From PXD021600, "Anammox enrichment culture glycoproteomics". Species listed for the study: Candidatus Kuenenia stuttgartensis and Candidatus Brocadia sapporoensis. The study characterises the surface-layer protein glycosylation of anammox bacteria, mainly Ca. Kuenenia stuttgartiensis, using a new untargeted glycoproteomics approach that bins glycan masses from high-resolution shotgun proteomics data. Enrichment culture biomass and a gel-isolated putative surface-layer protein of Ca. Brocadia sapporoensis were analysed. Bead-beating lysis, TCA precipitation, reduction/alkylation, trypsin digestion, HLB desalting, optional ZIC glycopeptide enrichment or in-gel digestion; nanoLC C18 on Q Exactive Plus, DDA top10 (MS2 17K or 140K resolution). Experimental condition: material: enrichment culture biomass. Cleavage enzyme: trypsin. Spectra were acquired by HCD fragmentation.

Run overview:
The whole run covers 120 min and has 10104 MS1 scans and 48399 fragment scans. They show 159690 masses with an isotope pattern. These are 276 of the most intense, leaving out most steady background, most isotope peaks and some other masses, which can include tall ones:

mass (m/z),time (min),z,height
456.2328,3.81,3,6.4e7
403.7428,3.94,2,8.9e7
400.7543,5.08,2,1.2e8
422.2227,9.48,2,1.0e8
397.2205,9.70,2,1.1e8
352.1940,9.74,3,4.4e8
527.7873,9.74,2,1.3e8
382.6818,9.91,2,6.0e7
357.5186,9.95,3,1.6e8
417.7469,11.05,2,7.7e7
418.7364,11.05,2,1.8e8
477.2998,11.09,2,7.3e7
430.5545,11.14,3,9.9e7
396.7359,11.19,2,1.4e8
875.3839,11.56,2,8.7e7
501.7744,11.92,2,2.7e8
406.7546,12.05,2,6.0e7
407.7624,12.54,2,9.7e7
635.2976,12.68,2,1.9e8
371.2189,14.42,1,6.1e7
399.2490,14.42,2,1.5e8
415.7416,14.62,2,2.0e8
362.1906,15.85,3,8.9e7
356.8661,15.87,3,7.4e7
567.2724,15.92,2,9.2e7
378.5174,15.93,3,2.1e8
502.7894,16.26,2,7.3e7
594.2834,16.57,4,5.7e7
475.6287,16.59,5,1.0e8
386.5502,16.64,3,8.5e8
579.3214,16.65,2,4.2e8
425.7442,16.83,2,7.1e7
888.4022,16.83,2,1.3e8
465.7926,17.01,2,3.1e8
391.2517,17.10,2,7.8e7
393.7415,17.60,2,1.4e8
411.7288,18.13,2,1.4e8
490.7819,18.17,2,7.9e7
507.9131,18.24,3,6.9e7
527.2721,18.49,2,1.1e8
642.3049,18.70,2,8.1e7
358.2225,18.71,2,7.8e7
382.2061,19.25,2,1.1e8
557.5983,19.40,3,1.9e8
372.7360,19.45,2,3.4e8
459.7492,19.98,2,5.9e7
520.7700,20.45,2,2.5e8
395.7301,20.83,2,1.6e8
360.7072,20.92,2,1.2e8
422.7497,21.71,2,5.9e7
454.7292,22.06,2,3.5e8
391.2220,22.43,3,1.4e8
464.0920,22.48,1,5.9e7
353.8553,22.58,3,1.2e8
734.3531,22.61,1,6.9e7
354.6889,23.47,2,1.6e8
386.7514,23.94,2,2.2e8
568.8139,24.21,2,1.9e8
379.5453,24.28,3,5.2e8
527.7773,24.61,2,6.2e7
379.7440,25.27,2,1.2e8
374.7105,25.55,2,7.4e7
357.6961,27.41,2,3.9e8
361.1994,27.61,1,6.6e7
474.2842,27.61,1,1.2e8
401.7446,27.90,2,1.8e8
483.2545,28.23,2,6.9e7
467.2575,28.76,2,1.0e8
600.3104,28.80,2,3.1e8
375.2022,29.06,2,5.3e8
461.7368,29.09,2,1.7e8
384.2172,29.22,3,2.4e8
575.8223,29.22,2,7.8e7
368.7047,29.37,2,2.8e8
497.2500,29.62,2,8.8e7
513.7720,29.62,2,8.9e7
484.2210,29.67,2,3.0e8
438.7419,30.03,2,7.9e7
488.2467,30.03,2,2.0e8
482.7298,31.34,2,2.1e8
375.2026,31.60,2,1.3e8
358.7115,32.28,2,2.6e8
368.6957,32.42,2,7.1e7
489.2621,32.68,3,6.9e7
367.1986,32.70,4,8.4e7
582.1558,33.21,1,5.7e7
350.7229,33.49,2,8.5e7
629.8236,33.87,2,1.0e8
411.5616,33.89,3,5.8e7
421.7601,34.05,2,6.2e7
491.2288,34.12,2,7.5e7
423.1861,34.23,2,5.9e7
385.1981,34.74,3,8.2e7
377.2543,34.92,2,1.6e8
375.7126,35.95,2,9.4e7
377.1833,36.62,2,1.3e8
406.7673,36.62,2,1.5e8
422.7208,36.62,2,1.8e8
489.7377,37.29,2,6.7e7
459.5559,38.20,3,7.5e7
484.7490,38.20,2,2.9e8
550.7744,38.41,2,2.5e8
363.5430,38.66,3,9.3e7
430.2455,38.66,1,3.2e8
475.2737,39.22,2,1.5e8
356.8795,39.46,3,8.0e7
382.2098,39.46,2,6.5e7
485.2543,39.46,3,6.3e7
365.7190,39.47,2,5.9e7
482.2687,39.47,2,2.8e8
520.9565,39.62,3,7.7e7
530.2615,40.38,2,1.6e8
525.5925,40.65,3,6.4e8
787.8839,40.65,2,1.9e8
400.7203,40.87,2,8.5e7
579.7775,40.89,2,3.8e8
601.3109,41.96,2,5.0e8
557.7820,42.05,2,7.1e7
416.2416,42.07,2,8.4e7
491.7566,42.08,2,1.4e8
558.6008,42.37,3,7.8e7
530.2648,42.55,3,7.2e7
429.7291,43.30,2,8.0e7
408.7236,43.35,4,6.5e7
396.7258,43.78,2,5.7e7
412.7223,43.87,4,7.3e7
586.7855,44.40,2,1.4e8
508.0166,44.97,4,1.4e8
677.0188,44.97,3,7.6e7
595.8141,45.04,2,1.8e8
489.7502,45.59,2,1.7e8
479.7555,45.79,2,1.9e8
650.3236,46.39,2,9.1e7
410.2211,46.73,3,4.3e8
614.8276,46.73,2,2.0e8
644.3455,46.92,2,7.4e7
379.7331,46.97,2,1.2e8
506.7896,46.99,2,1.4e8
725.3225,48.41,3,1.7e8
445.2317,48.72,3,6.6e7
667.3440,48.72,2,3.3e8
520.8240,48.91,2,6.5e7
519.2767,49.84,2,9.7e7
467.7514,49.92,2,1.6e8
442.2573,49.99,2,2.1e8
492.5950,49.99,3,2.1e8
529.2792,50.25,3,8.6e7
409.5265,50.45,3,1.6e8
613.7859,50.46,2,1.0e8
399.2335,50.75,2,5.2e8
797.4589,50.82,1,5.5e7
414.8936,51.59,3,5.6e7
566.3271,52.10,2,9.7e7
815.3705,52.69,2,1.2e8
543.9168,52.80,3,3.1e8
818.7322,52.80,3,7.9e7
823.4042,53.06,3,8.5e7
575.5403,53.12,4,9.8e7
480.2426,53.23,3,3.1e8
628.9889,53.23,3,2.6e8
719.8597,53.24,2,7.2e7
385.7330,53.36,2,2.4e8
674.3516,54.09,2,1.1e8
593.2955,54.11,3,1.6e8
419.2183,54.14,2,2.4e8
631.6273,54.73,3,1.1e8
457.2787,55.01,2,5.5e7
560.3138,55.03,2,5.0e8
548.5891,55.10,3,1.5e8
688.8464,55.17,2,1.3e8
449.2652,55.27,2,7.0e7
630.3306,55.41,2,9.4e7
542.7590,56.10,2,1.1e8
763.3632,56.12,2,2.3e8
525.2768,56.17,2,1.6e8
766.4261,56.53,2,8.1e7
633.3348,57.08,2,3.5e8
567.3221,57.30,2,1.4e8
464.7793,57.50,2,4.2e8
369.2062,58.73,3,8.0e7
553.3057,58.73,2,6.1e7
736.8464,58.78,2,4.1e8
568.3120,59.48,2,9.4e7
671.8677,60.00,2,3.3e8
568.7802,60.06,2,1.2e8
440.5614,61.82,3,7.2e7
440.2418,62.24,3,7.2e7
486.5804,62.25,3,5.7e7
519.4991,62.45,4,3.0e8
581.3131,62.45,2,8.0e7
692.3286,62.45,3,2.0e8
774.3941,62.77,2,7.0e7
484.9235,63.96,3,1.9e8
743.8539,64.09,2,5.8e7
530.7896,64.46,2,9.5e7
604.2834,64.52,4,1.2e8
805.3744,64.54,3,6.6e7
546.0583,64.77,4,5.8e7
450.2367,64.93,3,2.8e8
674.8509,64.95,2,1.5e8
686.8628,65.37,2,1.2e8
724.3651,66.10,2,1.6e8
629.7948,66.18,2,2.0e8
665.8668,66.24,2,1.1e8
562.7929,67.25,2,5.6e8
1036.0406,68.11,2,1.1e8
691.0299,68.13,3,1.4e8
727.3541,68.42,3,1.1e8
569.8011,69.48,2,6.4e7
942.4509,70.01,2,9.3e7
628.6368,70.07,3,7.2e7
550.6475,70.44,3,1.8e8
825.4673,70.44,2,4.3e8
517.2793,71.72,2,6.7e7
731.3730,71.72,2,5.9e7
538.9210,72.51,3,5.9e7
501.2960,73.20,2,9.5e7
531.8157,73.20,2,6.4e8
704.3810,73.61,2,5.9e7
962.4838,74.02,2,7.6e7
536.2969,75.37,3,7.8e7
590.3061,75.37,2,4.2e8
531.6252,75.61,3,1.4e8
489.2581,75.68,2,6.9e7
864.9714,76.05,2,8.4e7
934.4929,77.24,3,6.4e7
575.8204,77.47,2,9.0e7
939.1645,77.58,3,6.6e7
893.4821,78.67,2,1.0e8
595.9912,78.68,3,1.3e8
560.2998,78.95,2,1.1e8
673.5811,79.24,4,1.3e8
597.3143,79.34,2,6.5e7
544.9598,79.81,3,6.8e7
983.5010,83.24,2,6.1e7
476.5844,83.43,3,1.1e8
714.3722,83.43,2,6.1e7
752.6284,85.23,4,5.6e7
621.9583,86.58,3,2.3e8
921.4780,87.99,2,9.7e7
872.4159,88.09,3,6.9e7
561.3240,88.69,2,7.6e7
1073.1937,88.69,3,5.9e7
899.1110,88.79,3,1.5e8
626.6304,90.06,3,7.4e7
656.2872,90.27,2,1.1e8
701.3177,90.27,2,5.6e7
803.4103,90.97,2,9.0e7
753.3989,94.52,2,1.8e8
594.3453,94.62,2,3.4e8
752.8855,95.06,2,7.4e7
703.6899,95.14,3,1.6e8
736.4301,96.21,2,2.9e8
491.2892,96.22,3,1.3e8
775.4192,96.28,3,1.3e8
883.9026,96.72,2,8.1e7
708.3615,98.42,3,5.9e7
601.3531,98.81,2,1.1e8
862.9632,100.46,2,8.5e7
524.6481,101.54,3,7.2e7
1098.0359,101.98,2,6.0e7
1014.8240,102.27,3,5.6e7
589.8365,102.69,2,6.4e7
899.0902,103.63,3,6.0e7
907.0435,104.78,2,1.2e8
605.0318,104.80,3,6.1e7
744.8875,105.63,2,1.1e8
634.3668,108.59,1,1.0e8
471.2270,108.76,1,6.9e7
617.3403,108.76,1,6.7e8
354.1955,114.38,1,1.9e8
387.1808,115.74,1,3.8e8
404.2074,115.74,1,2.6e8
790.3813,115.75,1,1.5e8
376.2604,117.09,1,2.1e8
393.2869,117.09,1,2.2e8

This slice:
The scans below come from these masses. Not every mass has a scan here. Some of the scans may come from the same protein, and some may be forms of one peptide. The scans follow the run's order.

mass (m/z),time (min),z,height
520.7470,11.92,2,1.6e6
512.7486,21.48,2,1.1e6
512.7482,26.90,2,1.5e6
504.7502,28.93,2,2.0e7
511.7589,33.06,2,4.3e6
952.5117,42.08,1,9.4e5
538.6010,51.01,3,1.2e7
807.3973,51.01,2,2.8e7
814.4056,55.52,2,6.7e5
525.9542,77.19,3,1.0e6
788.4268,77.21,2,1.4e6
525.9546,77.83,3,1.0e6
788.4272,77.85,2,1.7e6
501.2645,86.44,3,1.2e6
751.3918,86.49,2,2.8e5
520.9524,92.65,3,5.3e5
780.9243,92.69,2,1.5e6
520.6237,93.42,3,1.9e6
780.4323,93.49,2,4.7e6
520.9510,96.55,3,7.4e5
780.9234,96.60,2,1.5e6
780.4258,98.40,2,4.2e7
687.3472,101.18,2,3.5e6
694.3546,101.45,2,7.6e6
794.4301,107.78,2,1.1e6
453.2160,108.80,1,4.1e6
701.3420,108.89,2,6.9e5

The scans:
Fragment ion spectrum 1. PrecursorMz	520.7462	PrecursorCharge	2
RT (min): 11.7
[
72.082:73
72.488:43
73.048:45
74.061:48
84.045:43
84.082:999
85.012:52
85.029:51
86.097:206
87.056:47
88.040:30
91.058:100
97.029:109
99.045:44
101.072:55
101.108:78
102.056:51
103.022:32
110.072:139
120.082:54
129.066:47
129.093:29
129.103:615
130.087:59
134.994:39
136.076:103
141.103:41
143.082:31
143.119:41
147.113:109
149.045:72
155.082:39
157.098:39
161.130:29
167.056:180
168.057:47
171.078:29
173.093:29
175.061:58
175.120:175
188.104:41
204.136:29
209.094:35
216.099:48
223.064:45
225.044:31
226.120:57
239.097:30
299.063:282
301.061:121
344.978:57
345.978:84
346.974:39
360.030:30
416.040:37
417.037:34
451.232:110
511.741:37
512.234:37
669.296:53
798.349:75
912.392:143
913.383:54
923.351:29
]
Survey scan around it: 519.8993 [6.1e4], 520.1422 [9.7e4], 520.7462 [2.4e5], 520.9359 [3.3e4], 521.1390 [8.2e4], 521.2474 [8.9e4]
Peptide call: KNEW(diox)FER, probability 40% or other, probability 60%
Peak labels: 175.120 [y1], 451.232 [y3], 669.296 [y4], 798.349 [y5], 912.392 [y6], 226.120 [b2-NH3], 101.108 [a1], 511.741 [p-H2O²⁺], 512.234 [p-NH3²⁺], 84.045 [E-H2O immonium], 84.082 [K-NH3 immonium], 87.056 [N immonium], 102.056 [E immonium], 120.082 [F immonium]

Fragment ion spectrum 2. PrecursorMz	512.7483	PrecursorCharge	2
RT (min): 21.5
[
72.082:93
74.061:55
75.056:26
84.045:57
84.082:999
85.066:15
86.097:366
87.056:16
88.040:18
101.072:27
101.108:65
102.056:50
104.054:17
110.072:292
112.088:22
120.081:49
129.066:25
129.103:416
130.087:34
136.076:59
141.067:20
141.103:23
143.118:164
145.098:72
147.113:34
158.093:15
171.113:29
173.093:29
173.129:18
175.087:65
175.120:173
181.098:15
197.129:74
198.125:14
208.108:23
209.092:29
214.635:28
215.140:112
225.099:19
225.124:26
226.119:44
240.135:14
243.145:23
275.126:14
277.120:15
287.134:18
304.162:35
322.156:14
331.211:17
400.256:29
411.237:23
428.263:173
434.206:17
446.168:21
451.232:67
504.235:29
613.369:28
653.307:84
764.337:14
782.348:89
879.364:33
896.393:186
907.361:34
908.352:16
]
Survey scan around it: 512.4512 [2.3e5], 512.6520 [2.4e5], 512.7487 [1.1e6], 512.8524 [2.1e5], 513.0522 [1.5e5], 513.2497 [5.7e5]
Peptide call: KNEW(ox)FER, probability 90%
Peak labels: 175.120 [y1], 304.162 [y2], 451.232 [y3], 653.307 [y4], 782.348 [y5], 896.393 [y6], 243.145 [b2], 158.093 [y1-NH3], 287.134 [y2-NH3], 434.206 [y3-NH3], 764.337 [y5-H2O], 879.364 [y6-NH3], 226.119 [b2-NH3], 101.108 [a1], 504.235 [p-NH3²⁺], 84.045 [E-H2O immonium], 84.082 [K-NH3 immonium], 87.056 [N immonium], 102.056 [E immonium], 112.088 [R-NH3 immonium], 120.081 [F immonium]

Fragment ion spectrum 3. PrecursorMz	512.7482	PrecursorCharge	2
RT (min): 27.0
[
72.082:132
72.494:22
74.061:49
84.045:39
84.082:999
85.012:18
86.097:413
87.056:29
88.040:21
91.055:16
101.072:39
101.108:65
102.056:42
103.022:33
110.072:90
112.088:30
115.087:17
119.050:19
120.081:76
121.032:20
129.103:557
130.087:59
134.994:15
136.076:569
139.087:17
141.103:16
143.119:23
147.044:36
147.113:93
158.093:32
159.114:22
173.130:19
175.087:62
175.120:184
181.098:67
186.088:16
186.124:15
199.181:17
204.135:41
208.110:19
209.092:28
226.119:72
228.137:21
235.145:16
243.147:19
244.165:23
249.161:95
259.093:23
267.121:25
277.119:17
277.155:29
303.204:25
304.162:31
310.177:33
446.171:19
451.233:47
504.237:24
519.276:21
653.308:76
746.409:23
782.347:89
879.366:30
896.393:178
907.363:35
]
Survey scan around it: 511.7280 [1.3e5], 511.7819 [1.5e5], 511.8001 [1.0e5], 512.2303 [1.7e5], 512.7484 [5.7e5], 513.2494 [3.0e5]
Same precursor as scan 2, but 6 min later. Recurring here: scan 2's b2, y1, y2, y3, y4, y5 and y6.
Peptide call: KNEW(ox)FER, probability 90%
Peak labels: 175.120 [y1], 304.162 [y2], 451.233 [y3], 653.308 [y4], 782.347 [y5], 896.393 [y6], 243.147 [b2], 158.093 [y1-NH3], 879.366 [y6-NH3], 226.119 [b2-NH3], 101.108 [a1], 504.237 [p-NH3²⁺], 84.045 [E-H2O immonium], 84.082 [K-NH3 immonium], 87.056 [N immonium], 102.056 [E immonium], 112.088 [R-NH3 immonium], 120.081 [F immonium]

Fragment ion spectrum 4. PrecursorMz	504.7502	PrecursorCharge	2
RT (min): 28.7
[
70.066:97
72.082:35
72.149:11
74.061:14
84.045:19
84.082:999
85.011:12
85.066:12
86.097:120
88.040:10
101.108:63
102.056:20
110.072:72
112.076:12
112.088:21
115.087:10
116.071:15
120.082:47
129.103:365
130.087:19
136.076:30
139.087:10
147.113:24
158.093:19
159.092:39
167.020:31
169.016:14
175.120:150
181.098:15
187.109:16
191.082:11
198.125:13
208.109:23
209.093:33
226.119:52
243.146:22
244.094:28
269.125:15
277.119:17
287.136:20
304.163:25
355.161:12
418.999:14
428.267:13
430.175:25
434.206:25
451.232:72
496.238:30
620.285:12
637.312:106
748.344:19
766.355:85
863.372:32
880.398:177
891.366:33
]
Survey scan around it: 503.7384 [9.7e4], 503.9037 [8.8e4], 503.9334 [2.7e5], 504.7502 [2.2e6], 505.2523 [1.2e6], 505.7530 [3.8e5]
Relative to scan 3, the neutral mass is about 16.00 Da lighter. Recurring here: that scan's b2, y1, y2 and y3. Moved by the same mass: that scan's y4 to 637.312, y5 to 766.355, y6 to 880.398.
Peptide call: KNEWFER, probability 99%
Peak labels: 175.120 [y1], 304.163 [y2], 451.232 [y3], 637.312 [y4], 766.355 [y5], 880.398 [y6], 243.146 [b2], 158.093 [y1-NH3], 287.136 [y2-NH3], 434.206 [y3-NH3], 620.285 [y4-NH3], 748.344 [y5-H2O], 863.372 [y6-NH3], 226.119 [b2-NH3], 355.161 [b3-NH3], 101.108 [a1], 496.238 [p-NH3²⁺], 430.175 [NEW internal], 84.045 [E-H2O immonium], 84.082 [K-NH3 immonium], 102.056 [E immonium], 112.088 [R-NH3 immonium], 120.082 [F immonium], 159.092 [W immonium]

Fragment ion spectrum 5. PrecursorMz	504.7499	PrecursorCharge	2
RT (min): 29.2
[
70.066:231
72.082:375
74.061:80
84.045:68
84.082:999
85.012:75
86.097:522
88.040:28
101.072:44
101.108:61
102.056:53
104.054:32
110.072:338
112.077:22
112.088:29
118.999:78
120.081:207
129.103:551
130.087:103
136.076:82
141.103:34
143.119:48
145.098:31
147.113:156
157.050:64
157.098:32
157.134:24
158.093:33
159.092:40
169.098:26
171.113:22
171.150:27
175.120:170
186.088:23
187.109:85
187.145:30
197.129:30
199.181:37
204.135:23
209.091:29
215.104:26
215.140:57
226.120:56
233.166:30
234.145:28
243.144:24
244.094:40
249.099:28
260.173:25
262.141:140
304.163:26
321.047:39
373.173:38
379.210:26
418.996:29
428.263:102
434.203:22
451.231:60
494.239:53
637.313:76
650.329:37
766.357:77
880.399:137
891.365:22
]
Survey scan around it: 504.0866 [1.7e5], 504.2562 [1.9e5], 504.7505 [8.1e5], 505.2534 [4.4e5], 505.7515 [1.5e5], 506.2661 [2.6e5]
Same precursor as scan 4 and at about the same time. Shared peaks include that scan's b2, y1, y2, y3, y4, y5 and y6.
Peptide call: KNEWFER, probability 99%
Peak labels: 175.120 [y1], 304.163 [y2], 451.231 [y3], 637.313 [y4], 766.357 [y5], 880.399 [y6], 243.144 [b2], 158.093 [y1-NH3], 434.203 [y3-NH3], 226.120 [b2-NH3], 101.108 [a1], 84.045 [E-H2O immonium], 84.082 [K-NH3 immonium], 102.056 [E immonium], 112.088 [R-NH3 immonium], 120.081 [F immonium], 159.092 [W immonium]

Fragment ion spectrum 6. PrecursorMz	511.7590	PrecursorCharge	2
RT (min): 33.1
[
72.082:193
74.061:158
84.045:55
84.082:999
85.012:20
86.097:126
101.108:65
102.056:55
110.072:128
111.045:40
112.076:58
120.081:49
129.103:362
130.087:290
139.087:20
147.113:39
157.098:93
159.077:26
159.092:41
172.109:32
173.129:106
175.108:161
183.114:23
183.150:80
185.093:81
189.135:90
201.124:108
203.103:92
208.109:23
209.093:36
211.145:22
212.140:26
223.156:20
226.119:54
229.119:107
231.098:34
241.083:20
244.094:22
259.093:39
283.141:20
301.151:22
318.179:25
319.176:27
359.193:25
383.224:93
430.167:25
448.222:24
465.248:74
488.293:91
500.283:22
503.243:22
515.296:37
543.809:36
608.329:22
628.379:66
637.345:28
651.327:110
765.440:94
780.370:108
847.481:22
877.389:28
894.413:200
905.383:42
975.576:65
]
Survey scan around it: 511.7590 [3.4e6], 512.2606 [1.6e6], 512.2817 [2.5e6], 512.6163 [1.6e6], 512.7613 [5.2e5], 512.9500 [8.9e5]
Against scan 4, the neutral mass is about 14.02 Da heavier. Moved by the same mass: that scan's y1 to 189.135, y2 to 318.179, y3 to 465.248, y4 to 651.327, y5 to 780.370.
Peptide call: KNEWFER(me), probability 90%
Peak labels: 189.135 [y1], 318.179 [y2], 465.248 [y3], 651.327 [y4], 780.370 [y5], 894.413 [y6], 172.109 [y1-NH3], 301.151 [y2-NH3], 448.222 [y3-NH3], 877.389 [y6-NH3], 226.119 [b2-NH3], 101.108 [a1], 503.243 [p-NH3²⁺], 84.045 [E-H2O immonium], 84.082 [K-NH3 immonium], 102.056 [E immonium], 120.081 [F immonium], 159.092 [W immonium]

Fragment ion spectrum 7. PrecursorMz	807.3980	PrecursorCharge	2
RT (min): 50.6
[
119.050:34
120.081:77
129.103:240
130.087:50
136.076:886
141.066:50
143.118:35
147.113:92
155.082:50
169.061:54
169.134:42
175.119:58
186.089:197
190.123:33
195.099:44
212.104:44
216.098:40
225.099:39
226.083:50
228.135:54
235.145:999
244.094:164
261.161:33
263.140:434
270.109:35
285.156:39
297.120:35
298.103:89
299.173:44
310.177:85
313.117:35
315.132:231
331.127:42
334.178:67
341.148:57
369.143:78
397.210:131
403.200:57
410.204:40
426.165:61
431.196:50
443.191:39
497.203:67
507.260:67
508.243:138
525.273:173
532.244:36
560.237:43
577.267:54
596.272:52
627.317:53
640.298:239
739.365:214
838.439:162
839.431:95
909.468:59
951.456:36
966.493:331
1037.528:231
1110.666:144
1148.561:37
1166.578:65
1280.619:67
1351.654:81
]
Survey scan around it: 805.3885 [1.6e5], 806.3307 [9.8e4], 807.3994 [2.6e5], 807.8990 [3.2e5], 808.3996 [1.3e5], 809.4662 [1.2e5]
Peptide call: YVANEAGAVVDQSYK, probability 99%
Peak labels: 147.113 [y1], 310.177 [y2], 397.210 [y3], 525.273 [y4], 640.298 [y5], 739.365 [y6], 838.439 [y7], 909.468 [y8], 966.493 [y9], 1037.528 [y10], 1166.578 [y11], 1280.619 [y12], 1351.654 [y13], 263.140 [b2], 334.178 [b3], 577.267 [b5], 129.103 [y1-H2O], 130.087 [y1-NH3], 507.260 [y4-H2O], 508.243 [y4-NH3], 1148.561 [y11-H2O], 431.196 [b4-NH3], 560.237 [b5-NH3], 235.145 [a2], 186.089 [AN internal], 216.098 [QS internal], 226.083 [NE-H2O internal], 228.135 [GAV internal], 244.094 [NE internal], 285.156 [VAN internal], 297.120 [ANE-H2O internal], 299.173 [AGAV internal], 313.117 [DQS-H2O internal], 315.132 [ANE internal], 331.127 [DQS internal], 136.076 [Y immonium]

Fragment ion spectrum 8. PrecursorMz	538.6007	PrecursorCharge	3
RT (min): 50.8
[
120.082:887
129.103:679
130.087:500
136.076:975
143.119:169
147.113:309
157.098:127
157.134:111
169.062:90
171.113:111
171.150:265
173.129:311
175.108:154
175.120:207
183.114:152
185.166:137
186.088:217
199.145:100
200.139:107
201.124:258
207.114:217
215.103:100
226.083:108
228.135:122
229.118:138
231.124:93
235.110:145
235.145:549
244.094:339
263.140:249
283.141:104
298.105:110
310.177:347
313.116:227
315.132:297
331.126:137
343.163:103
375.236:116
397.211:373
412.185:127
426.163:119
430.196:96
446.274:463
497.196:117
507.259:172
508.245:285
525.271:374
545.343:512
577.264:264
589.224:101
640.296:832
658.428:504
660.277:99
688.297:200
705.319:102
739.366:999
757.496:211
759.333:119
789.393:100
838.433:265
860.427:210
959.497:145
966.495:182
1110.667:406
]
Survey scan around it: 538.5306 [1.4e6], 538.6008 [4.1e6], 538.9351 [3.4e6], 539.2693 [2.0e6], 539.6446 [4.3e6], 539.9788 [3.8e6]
Same neutral mass as scan 7, in a different charge state and at about the same time. Recurring here: scan 7's y1, y2, y3, y4, y5, y6, y7 and y9.
Peptide call: YVANEAGAVVDQSYK, probability 99%
Peak labels: 147.113 [y1], 310.177 [y2], 397.211 [y3], 525.271 [y4], 640.296 [y5], 739.366 [y6], 838.433 [y7], 966.495 [y9], 263.140 [b2], 577.264 [b5], 705.319 [b7], 129.103 [y1-H2O], 130.087 [y1-NH3], 507.259 [y4-H2O], 508.245 [y4-NH3], 688.297 [b7-NH3], 759.333 [b8-NH3], 235.145 [a2], 143.119 [VA-CO internal], 171.113 [VA internal], 171.150 [VV-CO internal], 186.088 [AN internal], 199.145 [VV internal], 215.103 [VD internal], 226.083 [NE-H2O internal], 228.135 [GAV internal], 244.094 [NE internal], 313.116 [DQS-H2O internal], 315.132 [ANE internal], 331.126 [DQS internal], 343.163 [VDQ internal], 430.196 [VDQS internal], 136.076 [Y immonium]

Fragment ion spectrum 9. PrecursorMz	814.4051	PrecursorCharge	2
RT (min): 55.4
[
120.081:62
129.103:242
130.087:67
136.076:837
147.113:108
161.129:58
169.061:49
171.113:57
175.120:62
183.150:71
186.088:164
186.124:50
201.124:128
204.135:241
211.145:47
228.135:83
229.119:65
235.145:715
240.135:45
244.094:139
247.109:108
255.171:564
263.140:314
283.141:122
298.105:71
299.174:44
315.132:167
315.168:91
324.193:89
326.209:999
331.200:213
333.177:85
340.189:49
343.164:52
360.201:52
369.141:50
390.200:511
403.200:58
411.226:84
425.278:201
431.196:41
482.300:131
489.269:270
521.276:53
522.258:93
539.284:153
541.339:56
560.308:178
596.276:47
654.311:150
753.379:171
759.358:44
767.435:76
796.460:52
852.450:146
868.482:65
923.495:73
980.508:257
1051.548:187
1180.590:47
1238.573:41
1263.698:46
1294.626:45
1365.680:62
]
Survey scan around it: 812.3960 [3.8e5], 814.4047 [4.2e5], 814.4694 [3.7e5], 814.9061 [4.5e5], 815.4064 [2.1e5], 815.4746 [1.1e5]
Peptide call: not identified

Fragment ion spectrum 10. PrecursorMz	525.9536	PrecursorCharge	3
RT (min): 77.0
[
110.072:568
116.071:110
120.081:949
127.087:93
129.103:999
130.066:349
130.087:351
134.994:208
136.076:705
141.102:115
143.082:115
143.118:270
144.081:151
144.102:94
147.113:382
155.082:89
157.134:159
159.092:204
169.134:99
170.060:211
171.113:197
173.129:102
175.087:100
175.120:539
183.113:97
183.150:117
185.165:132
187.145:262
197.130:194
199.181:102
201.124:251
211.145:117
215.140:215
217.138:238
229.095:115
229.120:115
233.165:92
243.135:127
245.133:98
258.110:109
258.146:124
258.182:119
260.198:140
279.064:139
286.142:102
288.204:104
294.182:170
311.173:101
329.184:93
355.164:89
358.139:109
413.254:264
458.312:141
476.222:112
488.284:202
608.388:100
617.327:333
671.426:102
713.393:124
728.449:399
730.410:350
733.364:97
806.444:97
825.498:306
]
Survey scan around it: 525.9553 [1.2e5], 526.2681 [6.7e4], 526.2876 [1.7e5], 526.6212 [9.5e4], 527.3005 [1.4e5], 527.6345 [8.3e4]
Peptide call: LTNM(ox)LSGILENNLK, probability 99%
Peak labels: 147.113 [y1], 260.198 [y2], 488.284 [y4], 617.327 [y5], 730.410 [y6], 215.140 [b2], 329.184 [b3], 476.222 [b4], 733.364 [b7], 129.103 [y1-H2O], 130.087 [y1-NH3], 713.393 [y6-NH3], 825.498 [y7-H2O], 197.130 [b2-H2O], 311.173 [b3-H2O], 187.145 [a2], 258.146 [LSG internal], 358.139 [ENN internal]

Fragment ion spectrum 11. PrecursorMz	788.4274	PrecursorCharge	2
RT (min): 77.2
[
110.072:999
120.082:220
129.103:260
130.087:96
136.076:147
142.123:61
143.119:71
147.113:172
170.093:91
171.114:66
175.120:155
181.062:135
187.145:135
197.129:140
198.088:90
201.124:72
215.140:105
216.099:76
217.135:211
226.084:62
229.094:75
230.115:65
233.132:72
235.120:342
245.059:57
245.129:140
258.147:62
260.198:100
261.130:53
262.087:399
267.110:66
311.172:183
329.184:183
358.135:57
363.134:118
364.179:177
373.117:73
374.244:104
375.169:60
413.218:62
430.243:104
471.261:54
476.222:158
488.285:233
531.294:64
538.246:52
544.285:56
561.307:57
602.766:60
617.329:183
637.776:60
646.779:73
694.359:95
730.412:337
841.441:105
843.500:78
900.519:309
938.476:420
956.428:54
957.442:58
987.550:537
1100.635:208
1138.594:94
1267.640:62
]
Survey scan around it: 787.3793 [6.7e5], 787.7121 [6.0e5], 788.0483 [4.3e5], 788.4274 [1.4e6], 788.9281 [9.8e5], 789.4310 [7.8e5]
Same neutral mass as scan 10, in a different charge state and at about the same time. Shared peaks include scan 10's b2, b3, b4, y1, y2, y4, y5 and y6.
Peptide call: LTNM(ox)LSGILENNLK, probability 99%
Peak labels: 147.113 [y1], 260.198 [y2], 374.244 [y3], 488.285 [y4], 617.329 [y5], 730.412 [y6], 843.500 [y7], 900.519 [y8], 987.550 [y9], 1100.635 [y10], 215.140 [b2], 329.184 [b3], 476.222 [b4], 129.103 [y1-H2O], 130.087 [y1-NH3], 471.261 [y4-NH3], 197.129 [b2-H2O], 311.172 [b3-H2O], 187.145 [a2], 258.147 [LSG internal], 358.135 [ENN internal], 363.134 [TNM(ox) internal], 375.169 [NM(ox)L internal]

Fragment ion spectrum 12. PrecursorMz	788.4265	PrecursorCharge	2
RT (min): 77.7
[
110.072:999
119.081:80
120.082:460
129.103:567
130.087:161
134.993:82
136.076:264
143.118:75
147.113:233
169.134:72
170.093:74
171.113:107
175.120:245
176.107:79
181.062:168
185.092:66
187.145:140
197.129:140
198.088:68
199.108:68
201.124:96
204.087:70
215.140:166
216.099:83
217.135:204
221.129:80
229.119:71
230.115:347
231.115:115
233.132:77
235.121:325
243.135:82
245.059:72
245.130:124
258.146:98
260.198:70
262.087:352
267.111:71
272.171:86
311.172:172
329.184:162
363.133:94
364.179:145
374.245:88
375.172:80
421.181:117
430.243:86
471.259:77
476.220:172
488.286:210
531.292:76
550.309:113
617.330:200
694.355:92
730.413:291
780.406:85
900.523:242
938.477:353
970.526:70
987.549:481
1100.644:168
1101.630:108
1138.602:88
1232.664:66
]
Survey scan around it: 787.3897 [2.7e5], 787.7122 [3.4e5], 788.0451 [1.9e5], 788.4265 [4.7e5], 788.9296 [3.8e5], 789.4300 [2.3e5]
The same neutral mass as scan 10, at another charge. Shared peaks include that scan's b2, b3, b4, y1, y2, y4, y5 and y6.
Peptide call: LTNM(ox)LSGILENNLK, probability 99%
Peak labels: 147.113 [y1], 260.198 [y2], 374.245 [y3], 488.286 [y4], 617.330 [y5], 730.413 [y6], 900.523 [y8], 987.549 [y9], 1100.644 [y10], 215.140 [b2], 329.184 [b3], 476.220 [b4], 129.103 [y1-H2O], 130.087 [y1-NH3], 471.259 [y4-NH3], 970.526 [y9-NH3], 197.129 [b2-H2O], 311.172 [b3-H2O], 187.145 [a2], 258.146 [LSG internal], 363.133 [TNM(ox) internal], 375.172 [NM(ox)L internal]

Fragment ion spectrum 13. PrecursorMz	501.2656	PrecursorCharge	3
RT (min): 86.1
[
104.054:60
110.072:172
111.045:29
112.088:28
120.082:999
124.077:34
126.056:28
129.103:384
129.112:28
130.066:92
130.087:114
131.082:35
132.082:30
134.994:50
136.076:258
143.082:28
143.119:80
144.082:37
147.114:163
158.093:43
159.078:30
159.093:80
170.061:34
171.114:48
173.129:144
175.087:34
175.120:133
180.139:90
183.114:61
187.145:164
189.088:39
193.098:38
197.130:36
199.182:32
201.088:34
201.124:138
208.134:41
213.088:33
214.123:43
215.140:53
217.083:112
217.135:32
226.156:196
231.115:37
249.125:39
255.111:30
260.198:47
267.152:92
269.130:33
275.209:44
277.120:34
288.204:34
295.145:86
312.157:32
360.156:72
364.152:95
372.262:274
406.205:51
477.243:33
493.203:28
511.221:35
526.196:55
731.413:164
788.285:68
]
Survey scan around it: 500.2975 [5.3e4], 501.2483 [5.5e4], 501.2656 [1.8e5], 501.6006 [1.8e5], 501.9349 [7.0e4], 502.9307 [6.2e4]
Peptide call: ISEFFFPFDPKK, probability 99%
Peak labels: 147.114 [y1], 275.209 [y2], 372.262 [y3], 731.413 [y6], 201.124 [b2], 129.103 [y1-H2O], 130.087 [y1-NH3], 183.114 [b2-H2O], 312.157 [b3-H2O], 173.129 [a2], 360.156 [PFD internal], 364.152 [SEF internal], 511.221 [SEFF internal], 120.082 [F immonium]

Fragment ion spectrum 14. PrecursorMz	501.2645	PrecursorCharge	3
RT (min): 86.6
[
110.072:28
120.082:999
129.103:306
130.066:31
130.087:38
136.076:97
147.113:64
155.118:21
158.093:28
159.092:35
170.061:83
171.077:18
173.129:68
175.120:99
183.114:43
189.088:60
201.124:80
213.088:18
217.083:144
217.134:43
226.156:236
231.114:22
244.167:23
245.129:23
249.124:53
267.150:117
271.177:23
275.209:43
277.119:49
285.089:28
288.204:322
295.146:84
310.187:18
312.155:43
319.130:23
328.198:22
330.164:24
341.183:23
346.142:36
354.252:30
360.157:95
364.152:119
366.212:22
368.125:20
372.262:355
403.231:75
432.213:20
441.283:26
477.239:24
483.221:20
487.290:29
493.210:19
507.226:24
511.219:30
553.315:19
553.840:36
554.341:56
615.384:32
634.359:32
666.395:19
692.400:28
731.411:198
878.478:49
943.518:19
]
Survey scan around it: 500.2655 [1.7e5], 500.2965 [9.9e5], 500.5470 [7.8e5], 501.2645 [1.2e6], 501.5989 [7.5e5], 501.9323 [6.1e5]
The same precursor as scan 13 and at about the same time. Recurring here: that scan's b2, y1, y2, y3 and y6.
Peptide call: ISEFFFPFDPKK, probability 99%
Peak labels: 147.113 [y1], 275.209 [y2], 372.262 [y3], 487.290 [y4], 634.359 [y5], 731.411 [y6], 366.212 [y6²⁺], 878.478 [y7], 201.124 [b2], 330.164 [b3], 477.239 [b4], 129.103 [y1-H2O], 130.087 [y1-NH3], 354.252 [y3-H2O], 183.114 [b2-H2O], 312.155 [b3-H2O], 173.129 [a2], 189.088 [SE-CO internal], 213.088 [DP internal], 217.083 [SE internal], 217.134 [FP-CO internal], 226.156 [PK internal], 245.129 [FP internal], 249.124 [EF-CO internal], 267.150 [FF-CO internal], 277.119 [EF internal], 295.146 [FF internal], 341.183 [DPK internal], 346.142 [SEF-H2O internal], 360.157 [PFD internal], 364.152 [SEF internal], 507.226 [FPFD internal], 511.219 [SEFF internal], 120.082 [F immonium]
Probably co-isolated: KAQLLALRPDFEIVDLR, 4+, precursor 500.05. Ions: 175.120 [y1], 288.204 [y2], 328.198 [b3], 403.231 [y3], 441.283 [b4], 615.384 [y5]

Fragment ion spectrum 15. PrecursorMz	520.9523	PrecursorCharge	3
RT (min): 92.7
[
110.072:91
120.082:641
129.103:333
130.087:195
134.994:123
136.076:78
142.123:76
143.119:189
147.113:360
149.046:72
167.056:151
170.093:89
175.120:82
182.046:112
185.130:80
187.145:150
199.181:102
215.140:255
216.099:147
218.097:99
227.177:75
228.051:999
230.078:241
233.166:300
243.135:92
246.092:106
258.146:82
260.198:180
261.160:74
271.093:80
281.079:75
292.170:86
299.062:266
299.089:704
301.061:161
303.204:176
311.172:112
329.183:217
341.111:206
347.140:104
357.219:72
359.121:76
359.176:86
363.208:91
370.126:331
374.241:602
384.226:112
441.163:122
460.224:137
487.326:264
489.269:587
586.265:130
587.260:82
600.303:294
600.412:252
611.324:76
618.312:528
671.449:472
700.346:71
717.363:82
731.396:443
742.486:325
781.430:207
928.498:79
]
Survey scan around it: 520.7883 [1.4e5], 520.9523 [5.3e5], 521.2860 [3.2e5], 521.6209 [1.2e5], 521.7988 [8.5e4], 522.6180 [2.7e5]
Relative to scan 12, this peptide measures about 15.00 Da lighter. The peaks in common include that scan's b2, b3, y1, y2 and y3.
Peptide call: LTNMLSGILEN(deam)NLK, probability 95%
Peak labels: 147.113 [y1], 260.198 [y2], 374.241 [y3], 489.269 [y4], 618.312 [y5], 731.396 [y6], 215.140 [b2], 329.183 [b3], 460.224 [b4], 717.363 [b7], 129.103 [y1-H2O], 130.087 [y1-NH3], 357.219 [y3-NH3], 600.303 [y5-H2O], 311.172 [b3-H2O], 187.145 [a2], 258.146 [LSG internal], 341.111 [EN(deam)N-H2O internal], 347.140 [TNM internal], 359.121 [EN(deam)N internal], 359.176 [NML internal]

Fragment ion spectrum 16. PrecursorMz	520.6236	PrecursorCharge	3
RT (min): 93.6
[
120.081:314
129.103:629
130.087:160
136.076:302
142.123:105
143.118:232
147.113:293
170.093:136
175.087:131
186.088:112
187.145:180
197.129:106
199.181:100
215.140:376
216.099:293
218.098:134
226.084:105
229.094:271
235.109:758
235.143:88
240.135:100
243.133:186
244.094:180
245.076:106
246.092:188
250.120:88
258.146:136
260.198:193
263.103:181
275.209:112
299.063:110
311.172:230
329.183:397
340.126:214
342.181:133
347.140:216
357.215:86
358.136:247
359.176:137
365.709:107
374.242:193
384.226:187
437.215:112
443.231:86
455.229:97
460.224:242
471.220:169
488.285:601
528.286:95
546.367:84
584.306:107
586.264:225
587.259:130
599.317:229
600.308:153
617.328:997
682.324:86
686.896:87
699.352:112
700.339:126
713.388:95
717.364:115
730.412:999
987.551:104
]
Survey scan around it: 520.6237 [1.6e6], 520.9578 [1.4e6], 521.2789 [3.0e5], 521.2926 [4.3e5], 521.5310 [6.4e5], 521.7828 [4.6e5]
Relative to scan 15, this peptide measures about 0.99 Da lighter. Recurring here: that scan's b2, b3, b4, b7, y1, y2 and y3. Moved by the same mass: scan 15's y4 to 488.285, y5 to 617.328, y6 to 730.412.
Peptide call: LTNMLSGILENNLK, probability 99%
Peak labels: 147.113 [y1], 260.198 [y2], 374.242 [y3], 488.285 [y4], 617.328 [y5], 730.412 [y6], 365.709 [y6²⁺], 987.551 [y9], 215.140 [b2], 329.183 [b3], 460.224 [b4], 717.364 [b7], 129.103 [y1-H2O], 130.087 [y1-NH3], 357.215 [y3-NH3], 599.317 [y5-H2O], 713.388 [y6-NH3], 197.129 [b2-H2O], 311.172 [b3-H2O], 699.352 [b7-H2O], 700.339 [b7-NH3], 187.145 [a2], 216.099 [TN internal], 218.098 [NM-CO internal], 226.084 [EN-H2O internal], 229.094 [NN internal], 240.135 [LSG-H2O internal], 243.133 [LE internal], 244.094 [EN internal], 246.092 [NM internal], 258.146 [LSG internal], 340.126 [ENN-H2O internal], 342.181 [NNL internal], 347.140 [TNM internal], 358.136 [ENN internal], 359.176 [NML internal], 471.220 [LENN internal]

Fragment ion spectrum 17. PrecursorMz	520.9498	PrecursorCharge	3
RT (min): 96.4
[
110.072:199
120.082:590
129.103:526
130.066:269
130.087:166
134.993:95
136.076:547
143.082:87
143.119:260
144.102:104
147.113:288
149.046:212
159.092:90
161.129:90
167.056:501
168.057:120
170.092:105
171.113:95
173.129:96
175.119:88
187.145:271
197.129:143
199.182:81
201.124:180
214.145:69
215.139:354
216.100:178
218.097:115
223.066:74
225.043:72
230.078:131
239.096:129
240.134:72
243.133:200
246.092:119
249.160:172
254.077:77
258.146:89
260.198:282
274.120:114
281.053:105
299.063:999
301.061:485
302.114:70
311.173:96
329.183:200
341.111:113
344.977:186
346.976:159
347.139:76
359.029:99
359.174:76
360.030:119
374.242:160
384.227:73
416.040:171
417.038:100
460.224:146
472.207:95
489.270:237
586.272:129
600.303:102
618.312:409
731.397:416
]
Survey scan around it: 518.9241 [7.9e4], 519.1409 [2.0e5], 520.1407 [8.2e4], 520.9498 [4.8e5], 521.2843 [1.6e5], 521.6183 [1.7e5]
The same precursor as scan 15, but 4 min later. Recurring here: that scan's b3, b4, y1, y2, y3, y4, y5 and y6.
Peptide call: LTNMLSGILEN(deam)NLK, probability 90% or LTNMLSGILENN(deam)LK, probability 5%
Positional isomers that this scan does not fully resolve.
Peak labels for the leading candidate: 147.113 [y1], 260.198 [y2], 374.242 [y3], 489.270 [y4], 618.312 [y5], 731.397 [y6], 215.139 [b2], 329.183 [b3], 460.224 [b4], 129.103 [y1-H2O], 130.087 [y1-NH3], 600.303 [y5-H2O], 197.129 [b2-H2O], 311.173 [b3-H2O], 187.145 [a2], 240.134 [LSG-H2O internal], 258.146 [LSG internal], 347.139 [TNM internal], 359.174 [NML internal], 472.207 [LEN(deam)N internal]

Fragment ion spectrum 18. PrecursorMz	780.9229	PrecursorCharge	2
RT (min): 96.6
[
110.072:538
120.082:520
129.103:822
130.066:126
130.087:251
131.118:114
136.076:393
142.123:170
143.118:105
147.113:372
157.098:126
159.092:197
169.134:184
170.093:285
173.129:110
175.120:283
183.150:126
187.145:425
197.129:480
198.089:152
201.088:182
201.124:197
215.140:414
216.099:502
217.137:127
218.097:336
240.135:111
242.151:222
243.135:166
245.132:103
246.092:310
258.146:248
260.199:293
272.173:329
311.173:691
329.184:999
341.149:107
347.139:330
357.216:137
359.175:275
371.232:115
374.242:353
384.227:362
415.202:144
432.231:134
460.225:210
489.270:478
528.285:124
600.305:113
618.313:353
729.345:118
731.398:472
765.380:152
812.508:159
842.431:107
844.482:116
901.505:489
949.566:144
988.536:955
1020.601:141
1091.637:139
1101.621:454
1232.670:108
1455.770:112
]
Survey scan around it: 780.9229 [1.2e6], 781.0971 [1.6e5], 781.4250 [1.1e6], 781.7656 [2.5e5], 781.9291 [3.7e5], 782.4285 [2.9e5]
The same neutral mass as scan 17, in a different charge state and at about the same time. The peaks in common include that scan's b3, b4, y1, y2, y3, y4, y5 and y6.
Peptide call: LTNMLSGILEN(deam)NLK, probability 98%
Peak labels: 147.113 [y1], 260.199 [y2], 374.242 [y3], 489.270 [y4], 618.313 [y5], 731.398 [y6], 844.482 [y7], 901.505 [y8], 988.536 [y9], 1101.621 [y10], 1232.670 [y11], 215.140 [b2], 329.184 [b3], 460.225 [b4], 129.103 [y1-H2O], 130.087 [y1-NH3], 357.216 [y3-NH3], 600.305 [y5-H2O], 197.129 [b2-H2O], 311.173 [b3-H2O], 187.145 [a2], 432.231 [a4], 173.129 [LS-CO internal], 198.089 [TN-H2O internal], 201.124 [LS internal], 216.099 [TN internal], 217.137 [ML-CO internal], 218.097 [NM-CO internal], 240.135 [LSG-H2O internal], 243.135 [LE internal], 245.132 [ML internal], 246.092 [NM internal], 258.146 [LSG internal], 347.139 [TNM internal], 359.175 [NML internal], 371.232 [LSGI internal]

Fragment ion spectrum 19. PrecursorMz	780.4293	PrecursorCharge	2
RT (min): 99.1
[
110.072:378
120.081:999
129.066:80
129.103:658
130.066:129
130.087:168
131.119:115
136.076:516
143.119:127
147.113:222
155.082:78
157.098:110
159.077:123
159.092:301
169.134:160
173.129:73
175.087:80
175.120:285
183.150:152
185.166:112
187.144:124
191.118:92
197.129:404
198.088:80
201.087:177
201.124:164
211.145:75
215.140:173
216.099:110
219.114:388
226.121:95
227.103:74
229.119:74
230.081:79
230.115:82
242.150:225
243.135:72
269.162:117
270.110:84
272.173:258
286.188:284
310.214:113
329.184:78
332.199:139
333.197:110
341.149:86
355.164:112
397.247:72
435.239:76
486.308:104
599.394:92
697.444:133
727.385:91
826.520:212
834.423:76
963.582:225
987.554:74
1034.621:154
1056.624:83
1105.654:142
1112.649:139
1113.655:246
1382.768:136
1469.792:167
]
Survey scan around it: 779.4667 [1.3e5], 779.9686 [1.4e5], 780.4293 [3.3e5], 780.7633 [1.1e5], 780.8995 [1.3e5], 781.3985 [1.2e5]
The same neutral mass as scan 16, in a different charge state, but 5 min later. Recurring here: scan 16's b2, b3, y1 and y9.
Peptide call: LTNMLSGILENNLK, probability 90%
Peak labels: 147.113 [y1], 987.554 [y9], 215.140 [b2], 329.184 [b3], 129.103 [y1-H2O], 130.087 [y1-NH3], 197.129 [b2-H2O], 187.144 [a2]

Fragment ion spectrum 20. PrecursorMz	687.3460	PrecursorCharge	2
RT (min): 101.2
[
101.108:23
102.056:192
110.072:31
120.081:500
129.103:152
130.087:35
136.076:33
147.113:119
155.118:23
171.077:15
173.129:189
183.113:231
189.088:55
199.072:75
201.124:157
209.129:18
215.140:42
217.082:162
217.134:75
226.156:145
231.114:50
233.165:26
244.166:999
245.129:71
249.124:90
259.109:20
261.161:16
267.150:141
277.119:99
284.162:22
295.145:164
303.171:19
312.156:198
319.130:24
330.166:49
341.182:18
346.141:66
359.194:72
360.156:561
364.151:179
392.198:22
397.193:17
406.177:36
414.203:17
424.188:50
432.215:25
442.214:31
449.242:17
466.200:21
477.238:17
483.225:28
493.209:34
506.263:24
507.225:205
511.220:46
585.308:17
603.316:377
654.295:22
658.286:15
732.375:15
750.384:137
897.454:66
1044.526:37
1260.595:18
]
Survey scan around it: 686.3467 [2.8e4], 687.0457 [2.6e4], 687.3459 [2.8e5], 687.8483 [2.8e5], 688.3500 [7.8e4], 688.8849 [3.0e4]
Compared with scan 14, the neutral mass is about 128.09 Da lighter. Shared peaks include scan 14's b2, b3, b4 and y1. Shifted by that mass: scan 14's y3 to 244.166 (y2 here), y4 to 359.194 (y3 here), y5 to 506.263 (y4 here), y6 to 603.316 (y5 here), y7 to 750.384 (y6 here).
Peptide call: ISEFFFPFDPK, probability 99%
Peak labels: 147.113 [y1], 244.166 [y2], 359.194 [y3], 506.263 [y4], 603.316 [y5], 750.384 [y6], 897.454 [y7], 1044.526 [y8], 1260.595 [y10], 201.124 [b2], 330.166 [b3], 477.238 [b4], 129.103 [y1-H2O], 130.087 [y1-NH3], 226.156 [y2-H2O], 341.182 [y3-H2O], 585.308 [y5-H2O], 732.375 [y6-H2O], 183.113 [b2-H2O], 312.156 [b3-H2O], 173.129 [a2], 449.242 [a4], 189.088 [SE-CO internal], 199.072 [SE-H2O internal], 217.082 [SE internal], 217.134 [FP-CO internal], 245.129 [FP internal], 249.124 [EF-CO internal], 259.109 [EF-H2O internal], 267.150 [FF-CO internal], 277.119 [EF internal], 295.145 [FF internal], 346.141 [SEF-H2O internal], 360.156 [PFD internal], 364.151 [SEF internal], 392.198 [FFP internal], 406.177 [EFF-H2O internal], 424.188 [EFF internal], 442.214 [FFF internal], 507.225 [FPFD internal], 511.220 [SEFF internal], 101.108 [K immonium], 102.056 [E immonium], 120.081 [F immonium]

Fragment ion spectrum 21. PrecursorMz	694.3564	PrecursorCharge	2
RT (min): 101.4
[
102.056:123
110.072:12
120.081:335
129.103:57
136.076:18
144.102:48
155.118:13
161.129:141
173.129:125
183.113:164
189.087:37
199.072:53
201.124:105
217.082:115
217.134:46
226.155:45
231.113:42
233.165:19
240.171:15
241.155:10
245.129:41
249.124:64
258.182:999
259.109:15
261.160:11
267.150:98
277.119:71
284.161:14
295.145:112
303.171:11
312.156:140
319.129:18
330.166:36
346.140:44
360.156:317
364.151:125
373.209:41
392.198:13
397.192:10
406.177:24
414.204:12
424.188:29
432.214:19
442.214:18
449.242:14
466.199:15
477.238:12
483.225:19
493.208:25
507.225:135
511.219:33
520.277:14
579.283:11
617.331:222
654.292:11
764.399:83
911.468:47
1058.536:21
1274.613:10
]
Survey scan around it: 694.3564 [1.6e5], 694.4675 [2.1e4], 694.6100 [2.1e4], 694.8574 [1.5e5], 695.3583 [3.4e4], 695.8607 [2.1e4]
Peptide call: no reliable match

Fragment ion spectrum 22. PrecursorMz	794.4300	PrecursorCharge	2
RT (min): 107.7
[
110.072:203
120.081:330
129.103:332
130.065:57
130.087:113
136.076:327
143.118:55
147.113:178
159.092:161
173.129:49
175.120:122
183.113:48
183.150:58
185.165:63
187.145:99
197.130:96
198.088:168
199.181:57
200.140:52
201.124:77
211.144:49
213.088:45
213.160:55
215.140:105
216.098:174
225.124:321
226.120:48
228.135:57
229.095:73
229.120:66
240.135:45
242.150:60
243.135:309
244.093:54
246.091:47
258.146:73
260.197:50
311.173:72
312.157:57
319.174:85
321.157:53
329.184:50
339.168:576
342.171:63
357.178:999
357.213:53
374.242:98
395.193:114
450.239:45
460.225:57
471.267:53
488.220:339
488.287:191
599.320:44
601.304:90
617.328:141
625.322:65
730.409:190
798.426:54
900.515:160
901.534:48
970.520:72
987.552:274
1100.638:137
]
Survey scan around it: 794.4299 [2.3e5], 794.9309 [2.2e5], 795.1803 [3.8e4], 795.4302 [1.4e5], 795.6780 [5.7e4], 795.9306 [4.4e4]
Against scan 16, the neutral mass is about 28.00 Da heavier. Shared peaks include that scan's y1, y2, y3, y4, y5, y6 and y9. Moved by the same mass: scan 16's b2 to 243.135, b3 to 357.178, b4 to 488.220.
Peptide call: (fo)-LTNMLSGILENNLK, probability 90%
Peak labels: 147.113 [y1], 260.197 [y2], 374.242 [y3], 488.287 [y4], 617.328 [y5], 730.409 [y6], 900.515 [y8], 987.552 [y9], 1100.638 [y10], 243.135 [b2], 357.178 [b3], 488.220 [b4], 601.304 [b5], 129.103 [y1-H2O], 130.087 [y1-NH3], 357.213 [y3-NH3], 599.320 [y5-H2O], 970.520 [y9-NH3], 225.124 [b2-H2O], 339.168 [b3-H2O], 215.140 [a2], 329.184 [a3], 460.225 [a4], 173.129 [LS-CO internal], 183.113 [LS-H2O internal], 198.088 [TN-H2O internal], 200.140 [NL-CO internal], 201.124 [LS internal], 216.098 [TN internal], 228.135 [NL internal], 229.095 [NN internal], 240.135 [LSG-H2O internal], 244.093 [EN internal], 246.091 [NM internal], 258.146 [LSG internal]

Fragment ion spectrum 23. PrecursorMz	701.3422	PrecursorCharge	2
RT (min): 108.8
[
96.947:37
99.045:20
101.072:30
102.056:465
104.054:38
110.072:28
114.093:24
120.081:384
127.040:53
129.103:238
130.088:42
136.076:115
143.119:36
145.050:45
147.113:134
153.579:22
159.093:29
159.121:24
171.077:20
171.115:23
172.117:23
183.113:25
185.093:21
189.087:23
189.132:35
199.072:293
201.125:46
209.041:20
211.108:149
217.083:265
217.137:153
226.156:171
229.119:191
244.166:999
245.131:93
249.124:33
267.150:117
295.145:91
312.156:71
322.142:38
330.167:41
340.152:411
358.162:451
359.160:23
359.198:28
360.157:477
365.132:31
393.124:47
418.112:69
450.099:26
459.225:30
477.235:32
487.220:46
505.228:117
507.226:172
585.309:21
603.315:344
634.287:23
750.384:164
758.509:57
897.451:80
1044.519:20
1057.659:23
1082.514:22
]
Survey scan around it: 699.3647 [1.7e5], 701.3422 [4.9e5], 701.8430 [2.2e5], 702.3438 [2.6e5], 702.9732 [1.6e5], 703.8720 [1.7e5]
Against scan 20, the neutral mass is about 27.99 Da heavier. Recurring here: scan 20's y1, y2, y5, y6, y7 and y8. Shifted by that mass: that scan's b2 to 229.119, b3 to 358.162, b4 to 505.228.
Peptide call: (fo)-ISEFFFPFDPK, probability 85% or IS(fo)EFFFPFDPK, probability 5%
Positional isomers that this scan does not fully resolve.
Peak labels for the leading candidate: 147.113 [y1], 244.166 [y2], 603.315 [y5], 750.384 [y6], 897.451 [y7], 1044.519 [y8], 229.119 [b2], 358.162 [b3], 505.228 [b4], 129.103 [y1-H2O], 130.088 [y1-NH3], 226.156 [y2-H2O], 585.309 [y5-H2O], 211.108 [b2-H2O], 340.152 [b3-H2O], 487.220 [b4-H2O], 634.287 [b5-H2O], 114.093 [a1], 201.125 [a2], 330.167 [a3], 477.235 [a4], 189.087 [SE-CO internal], 199.072 [SE-H2O internal], 217.083 [SE internal], 245.131 [FP internal], 267.150 [FF-CO internal], 295.145 [FF internal], 360.157 [PFD internal], 507.226 [FPFD internal], 102.056 [E immonium], 120.081 [F immonium]

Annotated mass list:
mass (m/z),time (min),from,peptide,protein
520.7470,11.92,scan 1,KNEW(diox)FER (only a guess),"c556, if the peptide is right"
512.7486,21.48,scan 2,KNEW(ox)FER,c556
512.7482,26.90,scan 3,KNEW(ox)FER,c556
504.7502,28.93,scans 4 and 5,KNEWFER,c556
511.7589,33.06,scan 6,KNEWFER(me),c556
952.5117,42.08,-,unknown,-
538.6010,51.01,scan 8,YVANEAGAVVDQSYK,c556
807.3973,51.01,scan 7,YVANEAGAVVDQSYK,c556
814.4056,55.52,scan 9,unknown,-
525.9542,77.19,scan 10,LTNM(ox)LSGILENNLK,c556
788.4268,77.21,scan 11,LTNM(ox)LSGILENNLK,c556
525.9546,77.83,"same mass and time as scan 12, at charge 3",LTNM(ox)LSGILENNLK,c556
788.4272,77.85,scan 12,LTNM(ox)LSGILENNLK,c556
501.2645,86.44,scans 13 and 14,ISEFFFPFDPKK,c556
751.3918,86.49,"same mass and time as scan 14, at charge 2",ISEFFFPFDPKK,c556
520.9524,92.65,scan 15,LTNMLSGILEN(deam)NLK,c556
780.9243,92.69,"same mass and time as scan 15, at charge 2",LTNMLSGILEN(deam)NLK,c556
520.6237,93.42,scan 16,LTNMLSGILENNLK,c556
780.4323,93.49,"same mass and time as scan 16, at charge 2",LTNMLSGILENNLK,c556
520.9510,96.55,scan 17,LTNMLSGILEN(deam)NLK (site uncertain),c556
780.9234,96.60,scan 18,LTNMLSGILEN(deam)NLK,c556
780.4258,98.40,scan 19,LTNMLSGILENNLK,c556
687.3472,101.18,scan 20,ISEFFFPFDPK,c556
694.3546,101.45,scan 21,unknown,-
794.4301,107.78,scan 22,(fo)-LTNMLSGILENNLK,c556
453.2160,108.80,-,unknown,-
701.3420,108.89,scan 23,(fo)-ISEFFFPFDPK (site uncertain),c556

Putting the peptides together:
- Scans 2, 3, 4, 5, 6, 7, 8, 10, 11, 12, 13, 14, 15, 16, 17, 18, 19, 20, 22 and 23: 5 peptides of Conserved hypothetical (Monoheme) protein (c556, Q1PZD3, Kuenenia stuttgartiensis). These scans cover residues 58-104 of its 182 residues. Scan 1 may belong here too.